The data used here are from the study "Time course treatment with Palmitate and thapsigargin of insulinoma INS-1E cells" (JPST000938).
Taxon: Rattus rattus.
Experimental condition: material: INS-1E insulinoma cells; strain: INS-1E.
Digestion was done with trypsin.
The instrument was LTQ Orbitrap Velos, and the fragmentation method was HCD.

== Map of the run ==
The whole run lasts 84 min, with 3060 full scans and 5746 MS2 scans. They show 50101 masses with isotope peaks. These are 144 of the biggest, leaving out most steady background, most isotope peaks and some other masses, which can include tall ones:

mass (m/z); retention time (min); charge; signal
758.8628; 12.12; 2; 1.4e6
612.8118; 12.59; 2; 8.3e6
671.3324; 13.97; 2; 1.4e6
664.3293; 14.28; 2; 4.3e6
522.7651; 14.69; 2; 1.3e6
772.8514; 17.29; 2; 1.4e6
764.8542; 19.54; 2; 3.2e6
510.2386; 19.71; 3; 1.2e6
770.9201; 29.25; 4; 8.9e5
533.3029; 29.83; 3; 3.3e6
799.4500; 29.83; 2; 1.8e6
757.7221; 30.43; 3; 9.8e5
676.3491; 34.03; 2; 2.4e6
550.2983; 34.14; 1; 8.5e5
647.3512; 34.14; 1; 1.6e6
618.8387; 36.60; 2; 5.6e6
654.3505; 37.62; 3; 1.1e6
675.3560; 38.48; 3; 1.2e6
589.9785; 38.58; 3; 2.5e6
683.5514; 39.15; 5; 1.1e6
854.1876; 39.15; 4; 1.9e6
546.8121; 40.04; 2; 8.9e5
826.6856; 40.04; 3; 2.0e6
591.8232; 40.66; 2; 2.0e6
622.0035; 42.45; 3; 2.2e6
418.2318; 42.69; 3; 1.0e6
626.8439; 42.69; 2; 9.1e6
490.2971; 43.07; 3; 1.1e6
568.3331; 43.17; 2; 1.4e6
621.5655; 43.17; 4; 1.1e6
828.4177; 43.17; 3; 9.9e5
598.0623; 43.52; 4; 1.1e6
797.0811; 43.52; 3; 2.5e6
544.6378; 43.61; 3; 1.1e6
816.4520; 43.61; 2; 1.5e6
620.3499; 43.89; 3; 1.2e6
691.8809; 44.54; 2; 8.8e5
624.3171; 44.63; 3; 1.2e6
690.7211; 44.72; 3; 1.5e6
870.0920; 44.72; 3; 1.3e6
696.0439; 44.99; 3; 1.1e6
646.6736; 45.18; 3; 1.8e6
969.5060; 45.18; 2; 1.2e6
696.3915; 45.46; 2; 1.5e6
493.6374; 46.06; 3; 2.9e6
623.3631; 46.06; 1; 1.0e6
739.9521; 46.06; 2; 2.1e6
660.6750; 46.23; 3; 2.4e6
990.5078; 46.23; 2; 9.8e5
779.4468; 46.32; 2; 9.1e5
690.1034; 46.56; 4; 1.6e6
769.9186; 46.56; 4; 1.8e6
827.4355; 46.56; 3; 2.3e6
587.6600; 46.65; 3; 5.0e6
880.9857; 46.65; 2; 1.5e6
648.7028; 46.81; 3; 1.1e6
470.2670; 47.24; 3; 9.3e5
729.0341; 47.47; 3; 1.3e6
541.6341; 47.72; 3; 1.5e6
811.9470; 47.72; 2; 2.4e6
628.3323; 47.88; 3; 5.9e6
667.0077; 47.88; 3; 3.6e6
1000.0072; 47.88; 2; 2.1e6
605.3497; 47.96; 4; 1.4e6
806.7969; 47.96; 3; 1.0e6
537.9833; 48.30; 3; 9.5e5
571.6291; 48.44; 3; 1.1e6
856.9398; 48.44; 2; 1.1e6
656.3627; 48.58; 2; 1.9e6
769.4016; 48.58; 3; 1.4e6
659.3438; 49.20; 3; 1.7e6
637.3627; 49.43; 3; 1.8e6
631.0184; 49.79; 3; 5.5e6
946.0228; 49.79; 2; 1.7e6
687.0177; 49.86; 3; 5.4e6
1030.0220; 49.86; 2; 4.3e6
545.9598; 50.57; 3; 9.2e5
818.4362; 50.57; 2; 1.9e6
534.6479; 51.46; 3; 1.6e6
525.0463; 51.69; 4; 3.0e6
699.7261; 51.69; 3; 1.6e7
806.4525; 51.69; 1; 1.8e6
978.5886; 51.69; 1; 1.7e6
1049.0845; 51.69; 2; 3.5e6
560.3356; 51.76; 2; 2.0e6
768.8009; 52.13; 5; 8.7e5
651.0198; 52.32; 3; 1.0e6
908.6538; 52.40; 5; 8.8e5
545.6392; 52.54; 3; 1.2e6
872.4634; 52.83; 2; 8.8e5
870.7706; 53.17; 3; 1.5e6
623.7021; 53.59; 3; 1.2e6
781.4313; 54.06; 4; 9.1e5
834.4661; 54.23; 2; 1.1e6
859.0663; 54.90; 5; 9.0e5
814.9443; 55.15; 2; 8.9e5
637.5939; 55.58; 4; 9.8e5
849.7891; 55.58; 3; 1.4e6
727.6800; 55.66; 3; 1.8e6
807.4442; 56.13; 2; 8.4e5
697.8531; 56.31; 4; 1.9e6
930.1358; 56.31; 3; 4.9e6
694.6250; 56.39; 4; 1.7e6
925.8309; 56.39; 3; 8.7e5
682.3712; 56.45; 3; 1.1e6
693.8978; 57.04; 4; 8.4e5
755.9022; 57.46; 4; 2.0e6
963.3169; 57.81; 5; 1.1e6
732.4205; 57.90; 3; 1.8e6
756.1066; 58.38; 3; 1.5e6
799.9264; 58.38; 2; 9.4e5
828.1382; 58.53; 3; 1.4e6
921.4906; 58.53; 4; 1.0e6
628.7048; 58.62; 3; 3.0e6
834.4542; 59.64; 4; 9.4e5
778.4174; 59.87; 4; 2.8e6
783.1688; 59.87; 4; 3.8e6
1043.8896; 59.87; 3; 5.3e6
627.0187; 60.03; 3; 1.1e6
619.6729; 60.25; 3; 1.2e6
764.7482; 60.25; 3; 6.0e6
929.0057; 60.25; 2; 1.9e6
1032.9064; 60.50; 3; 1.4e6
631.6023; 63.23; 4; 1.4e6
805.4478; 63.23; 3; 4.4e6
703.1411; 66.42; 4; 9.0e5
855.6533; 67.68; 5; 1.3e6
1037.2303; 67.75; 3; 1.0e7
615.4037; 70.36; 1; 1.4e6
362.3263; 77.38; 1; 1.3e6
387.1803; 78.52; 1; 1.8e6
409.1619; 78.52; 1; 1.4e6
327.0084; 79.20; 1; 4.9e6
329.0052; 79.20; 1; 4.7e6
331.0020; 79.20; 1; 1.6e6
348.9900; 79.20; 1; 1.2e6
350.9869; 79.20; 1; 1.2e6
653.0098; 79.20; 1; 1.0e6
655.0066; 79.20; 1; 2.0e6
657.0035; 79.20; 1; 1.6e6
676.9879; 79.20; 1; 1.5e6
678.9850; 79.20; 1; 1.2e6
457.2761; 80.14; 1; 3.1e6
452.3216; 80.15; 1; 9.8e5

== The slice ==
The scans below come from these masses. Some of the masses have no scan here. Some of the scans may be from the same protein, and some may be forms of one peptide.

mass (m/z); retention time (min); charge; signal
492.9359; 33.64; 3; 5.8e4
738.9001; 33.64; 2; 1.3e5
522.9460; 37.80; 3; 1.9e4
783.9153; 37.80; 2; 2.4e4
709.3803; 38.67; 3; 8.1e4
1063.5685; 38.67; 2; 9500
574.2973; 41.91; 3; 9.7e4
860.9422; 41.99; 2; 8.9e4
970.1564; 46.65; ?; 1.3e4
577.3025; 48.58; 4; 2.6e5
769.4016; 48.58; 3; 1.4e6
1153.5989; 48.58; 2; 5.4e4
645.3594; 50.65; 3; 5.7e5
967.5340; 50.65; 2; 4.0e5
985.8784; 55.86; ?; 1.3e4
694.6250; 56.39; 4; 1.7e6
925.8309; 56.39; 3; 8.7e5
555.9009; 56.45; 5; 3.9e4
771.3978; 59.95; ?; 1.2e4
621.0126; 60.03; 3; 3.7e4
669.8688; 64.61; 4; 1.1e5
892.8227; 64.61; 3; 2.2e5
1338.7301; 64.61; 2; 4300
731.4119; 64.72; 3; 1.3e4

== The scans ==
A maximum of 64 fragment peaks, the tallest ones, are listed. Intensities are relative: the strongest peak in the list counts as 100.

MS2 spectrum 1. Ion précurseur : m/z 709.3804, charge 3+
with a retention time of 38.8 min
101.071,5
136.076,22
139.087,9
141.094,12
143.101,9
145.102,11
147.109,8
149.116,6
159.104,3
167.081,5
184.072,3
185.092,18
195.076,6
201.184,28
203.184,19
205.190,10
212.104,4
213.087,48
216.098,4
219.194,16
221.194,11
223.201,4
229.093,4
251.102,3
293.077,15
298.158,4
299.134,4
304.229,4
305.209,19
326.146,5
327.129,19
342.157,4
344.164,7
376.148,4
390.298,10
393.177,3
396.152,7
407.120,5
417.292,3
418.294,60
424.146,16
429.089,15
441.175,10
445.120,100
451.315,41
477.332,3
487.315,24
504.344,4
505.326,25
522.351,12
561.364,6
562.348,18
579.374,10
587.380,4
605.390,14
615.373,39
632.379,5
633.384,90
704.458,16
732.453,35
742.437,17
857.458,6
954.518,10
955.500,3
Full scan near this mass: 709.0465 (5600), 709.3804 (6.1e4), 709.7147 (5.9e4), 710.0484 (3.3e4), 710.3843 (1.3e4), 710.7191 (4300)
Peaks accounted for: 101.07: imm Q | 136.08: imm Y | 185.09: int. PD-CO | 212.10: int. NP | 213.09: int. PD | 216.10: int. SQ | 229.09: int. NN | 305.21: cleaved tag | 326.15: int. NNP | 327.13: int. PDN | 376.15: int. PDY | 390.30: a1 | 418.29: b1 | 441.18: int. PDNN | 451.32: y1 | 477.33: a2 | 487.32: b2-H2O | 505.33: b2 | 561.36: y2-H2O | 562.35: y2-NH3 | 579.37: y2 | 605.39: a3 | 615.37: b3-H2O | 633.38: b3 | 704.46: a4 | 732.45: b4 | 742.44: y3 | 857.46: y4 | 954.52: y5
Candidates:
#1 [iTRAQ8plex]-LSQVPDNNPDYQK[iTRAQ8plex]: 99%

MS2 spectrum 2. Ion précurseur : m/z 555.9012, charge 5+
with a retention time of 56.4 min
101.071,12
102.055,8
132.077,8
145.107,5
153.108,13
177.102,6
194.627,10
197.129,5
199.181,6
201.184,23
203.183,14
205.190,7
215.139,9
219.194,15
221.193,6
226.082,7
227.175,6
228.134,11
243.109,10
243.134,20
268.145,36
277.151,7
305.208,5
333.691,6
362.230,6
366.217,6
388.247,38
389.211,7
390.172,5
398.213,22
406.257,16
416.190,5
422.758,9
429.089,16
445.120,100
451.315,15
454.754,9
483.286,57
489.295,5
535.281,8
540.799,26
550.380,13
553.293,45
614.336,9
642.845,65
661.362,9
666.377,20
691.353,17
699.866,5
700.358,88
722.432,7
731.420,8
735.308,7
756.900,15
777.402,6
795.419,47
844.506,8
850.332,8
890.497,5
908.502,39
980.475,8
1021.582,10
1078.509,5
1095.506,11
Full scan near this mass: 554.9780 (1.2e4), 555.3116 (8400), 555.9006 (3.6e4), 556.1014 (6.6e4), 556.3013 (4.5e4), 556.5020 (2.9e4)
Peaks accounted for: 101.07: imm Q | 102.06: imm E | 199.18: int. LL-CO | 215.14: int. LE-CO | 227.18: int. LL | 228.13: int. LN | 243.11: int. NQ | 243.13: int. LE | 305.21: cleaved tag | 390.17: int. M[Oxidation]LE | 406.26: b1 | 416.19: int. DSRG | 451.32: y1 | 483.29: y6++ | 489.30: b2-CH4SO | 535.28: b2-H2O | 540.80: y7++ | 550.38: y2 | 553.29: b2 | 614.34: y8++ | 642.85: y9++ | 666.38: b3 | 691.35: y10-H2O++ | 700.36: y10++ | 722.43: y4 | 731.42: b4-CH4SO | 756.90: y11++ | 777.40: b4-H2O | 795.42: b4 | 844.51: b5-CH4SO | 890.50: b5-H2O | 908.50: b5 | 1021.58: b6
Candidates:
#1 [iTRAQ8plex]-TM[Oxidation]LELLNQLDGFDSRGDVK[iTRAQ8plex]: 99%

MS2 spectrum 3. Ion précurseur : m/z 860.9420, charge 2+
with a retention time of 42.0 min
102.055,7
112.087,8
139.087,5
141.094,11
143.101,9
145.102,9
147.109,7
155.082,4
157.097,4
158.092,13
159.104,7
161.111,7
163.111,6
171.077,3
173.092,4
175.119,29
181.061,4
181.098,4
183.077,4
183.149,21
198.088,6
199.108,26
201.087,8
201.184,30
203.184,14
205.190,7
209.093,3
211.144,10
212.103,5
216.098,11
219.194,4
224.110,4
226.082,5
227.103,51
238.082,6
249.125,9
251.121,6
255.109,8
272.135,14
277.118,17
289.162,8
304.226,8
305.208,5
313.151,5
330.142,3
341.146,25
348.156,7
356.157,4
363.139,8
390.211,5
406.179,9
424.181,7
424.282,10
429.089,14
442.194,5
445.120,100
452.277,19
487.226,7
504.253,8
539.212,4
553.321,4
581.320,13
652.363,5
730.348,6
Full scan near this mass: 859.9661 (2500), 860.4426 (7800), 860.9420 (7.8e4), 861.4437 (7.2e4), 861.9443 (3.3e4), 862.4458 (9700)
Peaks accounted for: 102.06: imm E | 112.09: imm R-NH3 | 158.09: y1-NH3 | 175.12: y1 | 272.14: y2-NH3 | 289.16: y2 | 305.21: cleaved tag | 390.21: y3 | 424.28: a1 | 452.28: b1 | 487.23: y4-NH3 | 504.25: y4 | 581.32: b2 | 652.36: b3 | 730.35: y6
Candidates:
#1 [iTRAQ8plex]-FEAEPLPENTNR: 99%

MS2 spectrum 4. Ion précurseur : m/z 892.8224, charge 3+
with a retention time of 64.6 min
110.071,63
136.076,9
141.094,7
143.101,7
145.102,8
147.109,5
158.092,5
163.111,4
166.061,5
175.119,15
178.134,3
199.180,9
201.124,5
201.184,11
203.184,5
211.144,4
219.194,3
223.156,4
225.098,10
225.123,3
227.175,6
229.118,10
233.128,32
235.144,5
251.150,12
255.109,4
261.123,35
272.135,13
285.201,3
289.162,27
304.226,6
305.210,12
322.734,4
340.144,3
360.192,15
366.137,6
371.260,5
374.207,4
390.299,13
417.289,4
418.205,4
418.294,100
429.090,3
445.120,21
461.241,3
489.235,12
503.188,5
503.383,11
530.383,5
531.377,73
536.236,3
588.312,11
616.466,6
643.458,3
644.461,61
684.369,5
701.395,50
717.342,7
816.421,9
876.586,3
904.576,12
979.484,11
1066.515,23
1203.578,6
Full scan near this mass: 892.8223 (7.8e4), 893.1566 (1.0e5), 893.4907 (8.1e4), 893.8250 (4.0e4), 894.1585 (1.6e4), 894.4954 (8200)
Peaks accounted for: 110.07: imm H | 136.08: imm Y | 158.09: y1-NH3 | 175.12: y1 | 199.18: int. IL-CO | 201.12: int. VE-CO | 211.14: int. LP | 223.16: int. LH-CO | 225.10: int. HS | 227.18: int. IL | 229.12: int. VE | 233.13: int. PY-CO | 251.15: int. LH | 261.12: int. PY | 272.14: y2-NH3 | 289.16: y2 | 305.21: cleaved tag | 360.19: int. PYV | 374.21: int. LPY | 390.30: a1 | 418.21: y3 | 418.29: b1 | 489.24: int. PYVE | 503.19: int. HSYD | 503.38: a2 | 531.38: b2 | 588.31: y5 | 616.47: a3 | 644.46: b3 | 684.37: y6-NH3 | 701.40: y6 | 717.34: int. PYVELD | 816.42: y7 | 876.59: a5 | 904.58: b5 | 979.48: y8 | 1066.52: y9 | 1203.58: y10
Candidates:
#1 [iTRAQ8plex]-LILPYVELDLHSYDLGIENR: 99%

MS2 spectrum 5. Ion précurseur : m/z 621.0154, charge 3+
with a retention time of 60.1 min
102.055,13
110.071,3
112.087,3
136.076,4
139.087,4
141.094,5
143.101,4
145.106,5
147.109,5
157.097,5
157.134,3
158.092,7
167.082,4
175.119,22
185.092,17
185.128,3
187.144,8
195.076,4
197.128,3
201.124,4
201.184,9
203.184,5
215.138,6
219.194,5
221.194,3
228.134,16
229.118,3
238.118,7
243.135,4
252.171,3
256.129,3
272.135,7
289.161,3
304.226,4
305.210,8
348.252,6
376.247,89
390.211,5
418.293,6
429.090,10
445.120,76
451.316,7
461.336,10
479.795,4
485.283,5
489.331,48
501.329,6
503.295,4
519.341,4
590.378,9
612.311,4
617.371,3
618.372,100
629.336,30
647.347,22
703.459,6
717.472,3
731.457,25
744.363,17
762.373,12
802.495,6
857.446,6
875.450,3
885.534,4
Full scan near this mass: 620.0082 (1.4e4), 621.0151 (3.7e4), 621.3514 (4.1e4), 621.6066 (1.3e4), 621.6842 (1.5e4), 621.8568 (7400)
Peaks accounted for: none made
Candidates: unidentified

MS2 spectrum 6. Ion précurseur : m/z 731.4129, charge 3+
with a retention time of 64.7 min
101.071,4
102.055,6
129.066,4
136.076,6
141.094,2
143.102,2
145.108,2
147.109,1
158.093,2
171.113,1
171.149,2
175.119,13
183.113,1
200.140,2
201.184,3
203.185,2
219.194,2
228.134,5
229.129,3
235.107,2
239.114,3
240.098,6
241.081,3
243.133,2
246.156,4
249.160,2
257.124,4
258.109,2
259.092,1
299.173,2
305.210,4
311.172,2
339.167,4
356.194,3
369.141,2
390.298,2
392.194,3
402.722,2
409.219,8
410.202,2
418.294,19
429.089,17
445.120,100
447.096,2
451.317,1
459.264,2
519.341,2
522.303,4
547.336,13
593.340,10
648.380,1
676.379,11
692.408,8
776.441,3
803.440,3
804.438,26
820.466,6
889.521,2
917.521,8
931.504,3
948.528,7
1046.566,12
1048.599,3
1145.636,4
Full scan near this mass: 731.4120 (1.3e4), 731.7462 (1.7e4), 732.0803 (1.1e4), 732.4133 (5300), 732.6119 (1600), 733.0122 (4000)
Peaks accounted for: 101.07: imm Q | 102.06: imm E | 136.08: imm Y | 158.09: y1-NH3 | 171.11: int. VA | 175.12: y1 | 200.14: int. VQ-CO | 228.13: int. VQ | 229.13: y2-NH3 | 235.11: int. YA | 240.10: int. EQ-H2O | 241.08: int. EE-H2O | 243.13: int. LE | 246.16: y2 | 257.12: int. QQ | 258.11: int. EQ | 259.09: int. EE | 299.17: int. QVA | 305.21: cleaved tag | 356.19: int. VQQ | 390.30: a1 | 392.19: y3-NH3 | 409.22: y3 | 418.29: b1 | 519.34: a2 | 522.30: y4 | 547.34: b2 | 593.34: y5 | 648.38: a3 | 676.38: b3 | 692.41: y6 | 776.44: a4 | 803.44: y7-NH3 | 804.44: b4 | 820.47: y7 | 889.52: a5 | 917.52: b5 | 931.50: y8-NH3 | 948.53: y8 | 1046.57: b6 | 1145.64: b7
Candidates:
#1 [iTRAQ8plex]-IEEQLEVVQQVALYAR: 99%

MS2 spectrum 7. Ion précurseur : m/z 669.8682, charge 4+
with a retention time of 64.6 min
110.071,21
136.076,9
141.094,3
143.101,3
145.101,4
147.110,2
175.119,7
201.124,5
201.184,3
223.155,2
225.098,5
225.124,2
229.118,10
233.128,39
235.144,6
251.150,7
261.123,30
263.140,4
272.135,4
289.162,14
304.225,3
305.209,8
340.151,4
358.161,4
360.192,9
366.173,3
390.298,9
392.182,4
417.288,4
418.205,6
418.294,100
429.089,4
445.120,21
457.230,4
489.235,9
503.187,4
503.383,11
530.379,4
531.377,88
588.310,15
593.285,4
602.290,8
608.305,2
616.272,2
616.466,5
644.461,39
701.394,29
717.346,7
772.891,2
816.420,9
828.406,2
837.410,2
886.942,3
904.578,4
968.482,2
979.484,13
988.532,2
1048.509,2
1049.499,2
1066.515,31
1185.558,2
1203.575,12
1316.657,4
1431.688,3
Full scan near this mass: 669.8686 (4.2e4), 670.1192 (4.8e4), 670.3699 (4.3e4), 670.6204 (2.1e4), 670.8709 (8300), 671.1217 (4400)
The same neutral mass as scan 4, at another charge and at about the same time. Recurring here: scan 4's y2, y3, y5, y6, y7, y8, y9 and y10.
Peaks accounted for: 110.07: imm H | 136.08: imm Y | 175.12: y1 | 201.12: int. VE-CO | 223.16: int. LH-CO | 225.10: int. HS | 229.12: int. VE | 233.13: int. PY-CO | 235.14: int. YV-CO | 251.15: int. LH | 261.12: int. PY | 263.14: int. YV | 272.14: y2-NH3 | 289.16: y2 | 305.21: cleaved tag | 340.15: int. ELD-H2O | 358.16: int. ELD | 360.19: int. PYV | 366.17: int. DLH | 390.30: a1 | 392.18: int. YVE | 418.21: y3 | 418.29: b1 | 457.23: int. VELD | 489.24: int. PYVE | 503.19: int. HSYD | 503.38: a2 | 531.38: b2 | 588.31: y5 | 593.29: y10-H2O++ | 602.29: y10++ | 616.47: a3 | 644.46: b3 | 701.39: y6 | 717.35: int. PYVELD | 772.89: y13++ | 816.42: y7 | 828.41: y14-H2O++ | 837.41: y14++ | 886.94: y15++ | 904.58: b5 | 968.48: y16++ | 979.48: y8 | 988.53: b14++ | 1048.51: y9-H2O | 1049.50: y9-NH3 | 1066.52: y9 | 1185.56: y10-H2O | 1203.58: y10 | 1316.66: y11 | 1431.69: y12
Candidates:
#1 [iTRAQ8plex]-LILPYVELDLHSYDLGIENR: 99%

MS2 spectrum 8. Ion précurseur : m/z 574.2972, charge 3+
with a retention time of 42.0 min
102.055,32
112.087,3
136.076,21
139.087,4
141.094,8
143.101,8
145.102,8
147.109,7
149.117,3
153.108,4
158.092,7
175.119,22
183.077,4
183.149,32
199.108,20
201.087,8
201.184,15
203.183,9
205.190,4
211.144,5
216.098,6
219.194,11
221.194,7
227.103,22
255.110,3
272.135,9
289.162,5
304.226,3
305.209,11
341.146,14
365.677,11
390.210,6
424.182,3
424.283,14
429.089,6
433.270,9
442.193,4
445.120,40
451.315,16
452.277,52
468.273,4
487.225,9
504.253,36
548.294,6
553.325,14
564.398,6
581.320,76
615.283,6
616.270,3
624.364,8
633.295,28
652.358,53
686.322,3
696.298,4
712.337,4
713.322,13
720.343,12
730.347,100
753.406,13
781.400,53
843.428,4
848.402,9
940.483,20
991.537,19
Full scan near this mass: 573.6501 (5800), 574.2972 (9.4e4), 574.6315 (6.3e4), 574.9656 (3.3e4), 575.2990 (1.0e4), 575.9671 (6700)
The same neutral mass as scan 3, in a different charge state and at about the same time. Recurring here: that scan's b1, b2, b3, y1, y2, y3, y4 and y6.
Peaks accounted for: 102.06: imm E | 112.09: imm R-NH3 | 158.09: y1-NH3 | 175.12: y1 | 183.08: int. EA-H2O | 183.15: int. PL-CO | 199.11: int. EP-CO | 201.09: int. EA | 211.14: int. PL | 216.10: int. NT | 227.10: int. EP | 272.14: y2-NH3 | 289.16: y2 | 305.21: cleaved tag | 341.15: int. PEN | 365.68: y6++ | 390.21: y3 | 424.28: a1 | 442.19: int. PENT | 452.28: b1 | 487.23: y4-NH3 | 504.25: y4 | 553.33: a2 | 581.32: b2 | 615.28: y5-H2O | 616.27: y5-NH3 | 624.36: a3 | 633.30: y5 | 652.36: b3 | 712.34: y6-H2O | 713.32: y6-NH3 | 730.35: y6 | 753.41: a4 | 781.40: b4 | 843.43: y7 | 940.48: y8 | 991.54: b6
Candidates:
#1 [iTRAQ8plex]-FEAEPLPENTNR: 99%

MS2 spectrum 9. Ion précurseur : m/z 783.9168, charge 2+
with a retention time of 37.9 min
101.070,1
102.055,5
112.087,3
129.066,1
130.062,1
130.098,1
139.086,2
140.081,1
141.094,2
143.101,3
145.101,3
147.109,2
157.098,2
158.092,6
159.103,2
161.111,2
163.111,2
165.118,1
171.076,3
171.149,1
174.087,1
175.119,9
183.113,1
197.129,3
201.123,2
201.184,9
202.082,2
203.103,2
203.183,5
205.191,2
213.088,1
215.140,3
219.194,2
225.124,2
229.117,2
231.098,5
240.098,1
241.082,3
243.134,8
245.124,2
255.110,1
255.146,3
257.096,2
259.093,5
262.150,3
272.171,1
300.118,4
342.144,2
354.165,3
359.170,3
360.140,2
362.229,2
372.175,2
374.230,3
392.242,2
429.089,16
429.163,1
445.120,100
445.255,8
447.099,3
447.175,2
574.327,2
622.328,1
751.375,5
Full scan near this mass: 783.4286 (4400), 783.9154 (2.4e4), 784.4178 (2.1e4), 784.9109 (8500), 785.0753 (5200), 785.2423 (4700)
Peaks accounted for: 102.06: imm E | 112.09: imm R-NH3 | 158.09: y1-NH3 | 175.12: y1 | 245.12: y2-NH3 | 262.15: y2 | 359.17: y3-NH3 | 392.24: b1 | 574.33: y5 | 622.33: b3 | 751.38: b4
Candidates:
#1 [iTRAQ8plex]-STEELEVVNSR: 90%

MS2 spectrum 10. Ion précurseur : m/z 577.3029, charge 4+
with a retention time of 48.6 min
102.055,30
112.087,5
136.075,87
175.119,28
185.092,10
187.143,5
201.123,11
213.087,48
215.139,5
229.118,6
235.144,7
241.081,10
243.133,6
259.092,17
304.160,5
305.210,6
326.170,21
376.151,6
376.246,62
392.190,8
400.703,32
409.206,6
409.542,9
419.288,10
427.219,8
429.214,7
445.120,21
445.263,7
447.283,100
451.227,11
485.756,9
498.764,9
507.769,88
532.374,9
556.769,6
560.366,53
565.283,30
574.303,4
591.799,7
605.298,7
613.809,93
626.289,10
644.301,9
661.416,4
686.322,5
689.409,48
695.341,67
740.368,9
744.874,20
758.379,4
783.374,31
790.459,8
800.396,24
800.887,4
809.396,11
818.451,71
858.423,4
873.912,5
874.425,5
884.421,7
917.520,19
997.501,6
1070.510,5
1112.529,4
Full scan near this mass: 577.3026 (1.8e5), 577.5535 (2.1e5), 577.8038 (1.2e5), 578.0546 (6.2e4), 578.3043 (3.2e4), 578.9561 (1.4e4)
Peaks accounted for: 102.06: imm E | 112.09: imm R-NH3 | 136.08: imm Y | 175.12: y1 | 185.09: int. PD-CO | 187.14: int. LT-CO | 201.12: int. EV-CO | 213.09: int. PD | 215.14: int. LT | 229.12: int. EV | 241.08: int. EE-H2O | 243.13: int. LE | 259.09: int. EE | 305.21: cleaved tag | 326.17: int. PDL | 376.15: int. YPD | 376.25: b1 | 392.19: y6-NH3++ | 400.70: y6++ | 409.54: y10+++ | 419.29: a2 | 427.22: int. PDLT | 445.26: y3 | 447.28: b2 | 451.23: y7++ | 498.76: y8-H2O++ | 507.77: y8++ | 532.37: a3 | 556.77: y9-NH3++ | 560.37: b3 | 565.28: y9++ | 574.30: y4 | 605.30: y10-NH3++ | 613.81: y10++ | 626.29: int. PEENR | 661.42: a4 | 686.32: y5-NH3 | 689.41: b4 | 695.34: y11++ | 744.87: y12++ | 783.37: y6-NH3 | 790.46: a5 | 800.40: y6 | 800.89: y13-NH3++ | 809.40: y13++ | 818.45: b5 | 873.91: y14++ | 874.43: y14++ isotope | 884.42: y7-NH3 | 917.52: b6 | 997.50: y8-NH3 | 1112.53: y9-NH3
Candidates:
#1 [iTRAQ8plex]-AALEEVYPDLTPEENRR: 99%

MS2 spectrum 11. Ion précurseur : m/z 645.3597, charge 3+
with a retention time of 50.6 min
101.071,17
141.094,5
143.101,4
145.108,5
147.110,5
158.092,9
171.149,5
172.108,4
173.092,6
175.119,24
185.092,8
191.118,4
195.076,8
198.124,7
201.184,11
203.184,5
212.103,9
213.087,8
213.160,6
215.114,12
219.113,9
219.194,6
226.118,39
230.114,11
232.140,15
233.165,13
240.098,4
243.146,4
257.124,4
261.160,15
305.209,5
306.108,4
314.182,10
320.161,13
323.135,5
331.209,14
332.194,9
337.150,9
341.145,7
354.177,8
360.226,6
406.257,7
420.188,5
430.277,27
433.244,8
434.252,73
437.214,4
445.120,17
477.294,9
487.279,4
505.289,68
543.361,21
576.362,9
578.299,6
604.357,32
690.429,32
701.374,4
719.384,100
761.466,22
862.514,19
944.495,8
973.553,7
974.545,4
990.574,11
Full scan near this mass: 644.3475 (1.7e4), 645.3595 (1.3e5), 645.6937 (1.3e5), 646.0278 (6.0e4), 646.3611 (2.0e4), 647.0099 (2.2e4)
Peaks accounted for: 101.07: imm Q | 158.09: y1-NH3 | 173.09: int. TA | 175.12: y1 | 185.09: int. DP-CO | 191.12: int. AF-CO | 198.12: int. PQ-CO | 212.10: int. QT-H2O | 213.09: int. DP | 213.16: int. IV | 215.11: y2-NH3 | 219.11: int. AF | 226.12: int. PQ | 230.11: int. QT | 232.14: y2 | 233.17: int. FI-CO | 257.12: int. QQ | 261.16: int. FI | 305.21: cleaved tag | 314.18: y3-NH3 | 320.16: int. TAF | 331.21: y3 | 332.19: int. AFI | 341.15: int. DPQ | 354.18: int. PQQ | 360.23: int. FIV | 406.26: a1 | 430.28: y4 | 433.24: int. TAFI | 434.25: b1 | 477.29: a2 | 487.28: b2-H2O | 505.29: b2 | 543.36: y5 | 576.36: a3 | 604.36: b3 | 690.43: y6 | 701.37: b4-H2O | 719.38: b4 | 761.47: y7 | 862.51: y8 | 944.50: b6 | 973.55: y9-NH3 | 974.55: y9-NH3 isotope | 990.57: y9
Candidates:
#1 [iTRAQ8plex]-EAVDPQQTAFIVVGR: 99%

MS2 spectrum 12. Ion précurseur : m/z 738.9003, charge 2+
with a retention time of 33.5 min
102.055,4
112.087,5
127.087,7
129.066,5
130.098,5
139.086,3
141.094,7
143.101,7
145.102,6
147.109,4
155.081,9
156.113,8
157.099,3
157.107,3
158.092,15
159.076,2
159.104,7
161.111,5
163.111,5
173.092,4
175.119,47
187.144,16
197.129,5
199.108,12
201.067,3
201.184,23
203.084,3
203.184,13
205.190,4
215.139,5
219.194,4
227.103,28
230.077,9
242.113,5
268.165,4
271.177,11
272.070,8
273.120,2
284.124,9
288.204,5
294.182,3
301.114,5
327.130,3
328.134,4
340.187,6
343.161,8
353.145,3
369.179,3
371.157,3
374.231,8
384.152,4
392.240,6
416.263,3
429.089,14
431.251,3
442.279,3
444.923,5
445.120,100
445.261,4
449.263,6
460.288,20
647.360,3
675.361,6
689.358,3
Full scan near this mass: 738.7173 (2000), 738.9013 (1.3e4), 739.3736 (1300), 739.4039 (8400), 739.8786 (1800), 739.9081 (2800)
Peaks accounted for: 102.06: imm E | 112.09: imm R-NH3 | 157.11: y1-H2O | 158.09: y1-NH3 | 175.12: y1 | 230.08: int. GGD | 271.18: y2-NH3 | 284.12: int. GPE | 288.20: y2 | 301.11: int. GGDA | 340.19: int. PEL | 343.16: int. LGGD | 392.24: b1 | 431.25: b2-H2O | 442.28: y4-H2O | 449.26: b2 | 460.29: y4 | 647.36: a4 | 675.36: b4 | 689.36: y7
Candidates:
#1 [iTRAQ8plex]-SGPELGGDATIR: 99%

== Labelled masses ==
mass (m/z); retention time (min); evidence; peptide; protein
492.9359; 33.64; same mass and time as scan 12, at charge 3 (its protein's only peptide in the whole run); [iTRAQ8plex]-SGPELGGDATIR; Ankh (rests on one peptide)
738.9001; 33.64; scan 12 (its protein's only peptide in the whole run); [iTRAQ8plex]-SGPELGGDATIR; Ankh (rests on one peptide)
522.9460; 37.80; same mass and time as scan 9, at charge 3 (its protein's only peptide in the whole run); [iTRAQ8plex]-STEELEVVNSR; Pcnt (rests on one peptide)
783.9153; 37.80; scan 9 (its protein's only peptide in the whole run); [iTRAQ8plex]-STEELEVVNSR; Pcnt (rests on one peptide)
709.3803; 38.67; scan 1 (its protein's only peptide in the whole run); [iTRAQ8plex]-LSQVPDNNPDYQK[iTRAQ8plex]; Lss (rests on one peptide)
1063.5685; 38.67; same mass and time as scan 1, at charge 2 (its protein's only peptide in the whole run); [iTRAQ8plex]-LSQVPDNNPDYQK[iTRAQ8plex]; Lss (rests on one peptide)
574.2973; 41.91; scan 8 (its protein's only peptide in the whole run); [iTRAQ8plex]-FEAEPLPENTNR; Pi4k2a (rests on one peptide)
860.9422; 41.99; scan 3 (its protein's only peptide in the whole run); [iTRAQ8plex]-FEAEPLPENTNR; Pi4k2a (rests on one peptide)
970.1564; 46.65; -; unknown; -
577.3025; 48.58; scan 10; [iTRAQ8plex]-AALEEVYPDLTPEENRR; Xrn2
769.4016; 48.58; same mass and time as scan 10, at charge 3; [iTRAQ8plex]-AALEEVYPDLTPEENRR; Xrn2
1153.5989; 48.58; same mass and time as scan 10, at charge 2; [iTRAQ8plex]-AALEEVYPDLTPEENRR; Xrn2
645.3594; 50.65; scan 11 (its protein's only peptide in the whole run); [iTRAQ8plex]-EAVDPQQTAFIVVGR; Pgm3 (rests on one peptide)
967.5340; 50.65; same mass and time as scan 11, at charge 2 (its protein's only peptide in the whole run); [iTRAQ8plex]-EAVDPQQTAFIVVGR; Pgm3 (rests on one peptide)
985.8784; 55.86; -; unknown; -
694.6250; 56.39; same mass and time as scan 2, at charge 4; [iTRAQ8plex]-TM[Oxidation]LELLNQLDGFDSRGDVK[iTRAQ8plex]; Psmc1
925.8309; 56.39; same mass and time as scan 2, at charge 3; [iTRAQ8plex]-TM[Oxidation]LELLNQLDGFDSRGDVK[iTRAQ8plex]; Psmc1
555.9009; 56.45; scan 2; [iTRAQ8plex]-TM[Oxidation]LELLNQLDGFDSRGDVK[iTRAQ8plex]; Psmc1
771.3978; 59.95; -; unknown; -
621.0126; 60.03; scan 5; unknown; -
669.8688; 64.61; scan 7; [iTRAQ8plex]-LILPYVELDLHSYDLGIENR; Idh1
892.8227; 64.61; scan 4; [iTRAQ8plex]-LILPYVELDLHSYDLGIENR; Idh1
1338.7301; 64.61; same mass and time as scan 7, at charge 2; [iTRAQ8plex]-LILPYVELDLHSYDLGIENR; Idh1
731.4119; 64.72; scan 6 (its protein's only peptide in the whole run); [iTRAQ8plex]-IEEQLEVVQQVALYAR; Ferry3 (rests on one peptide)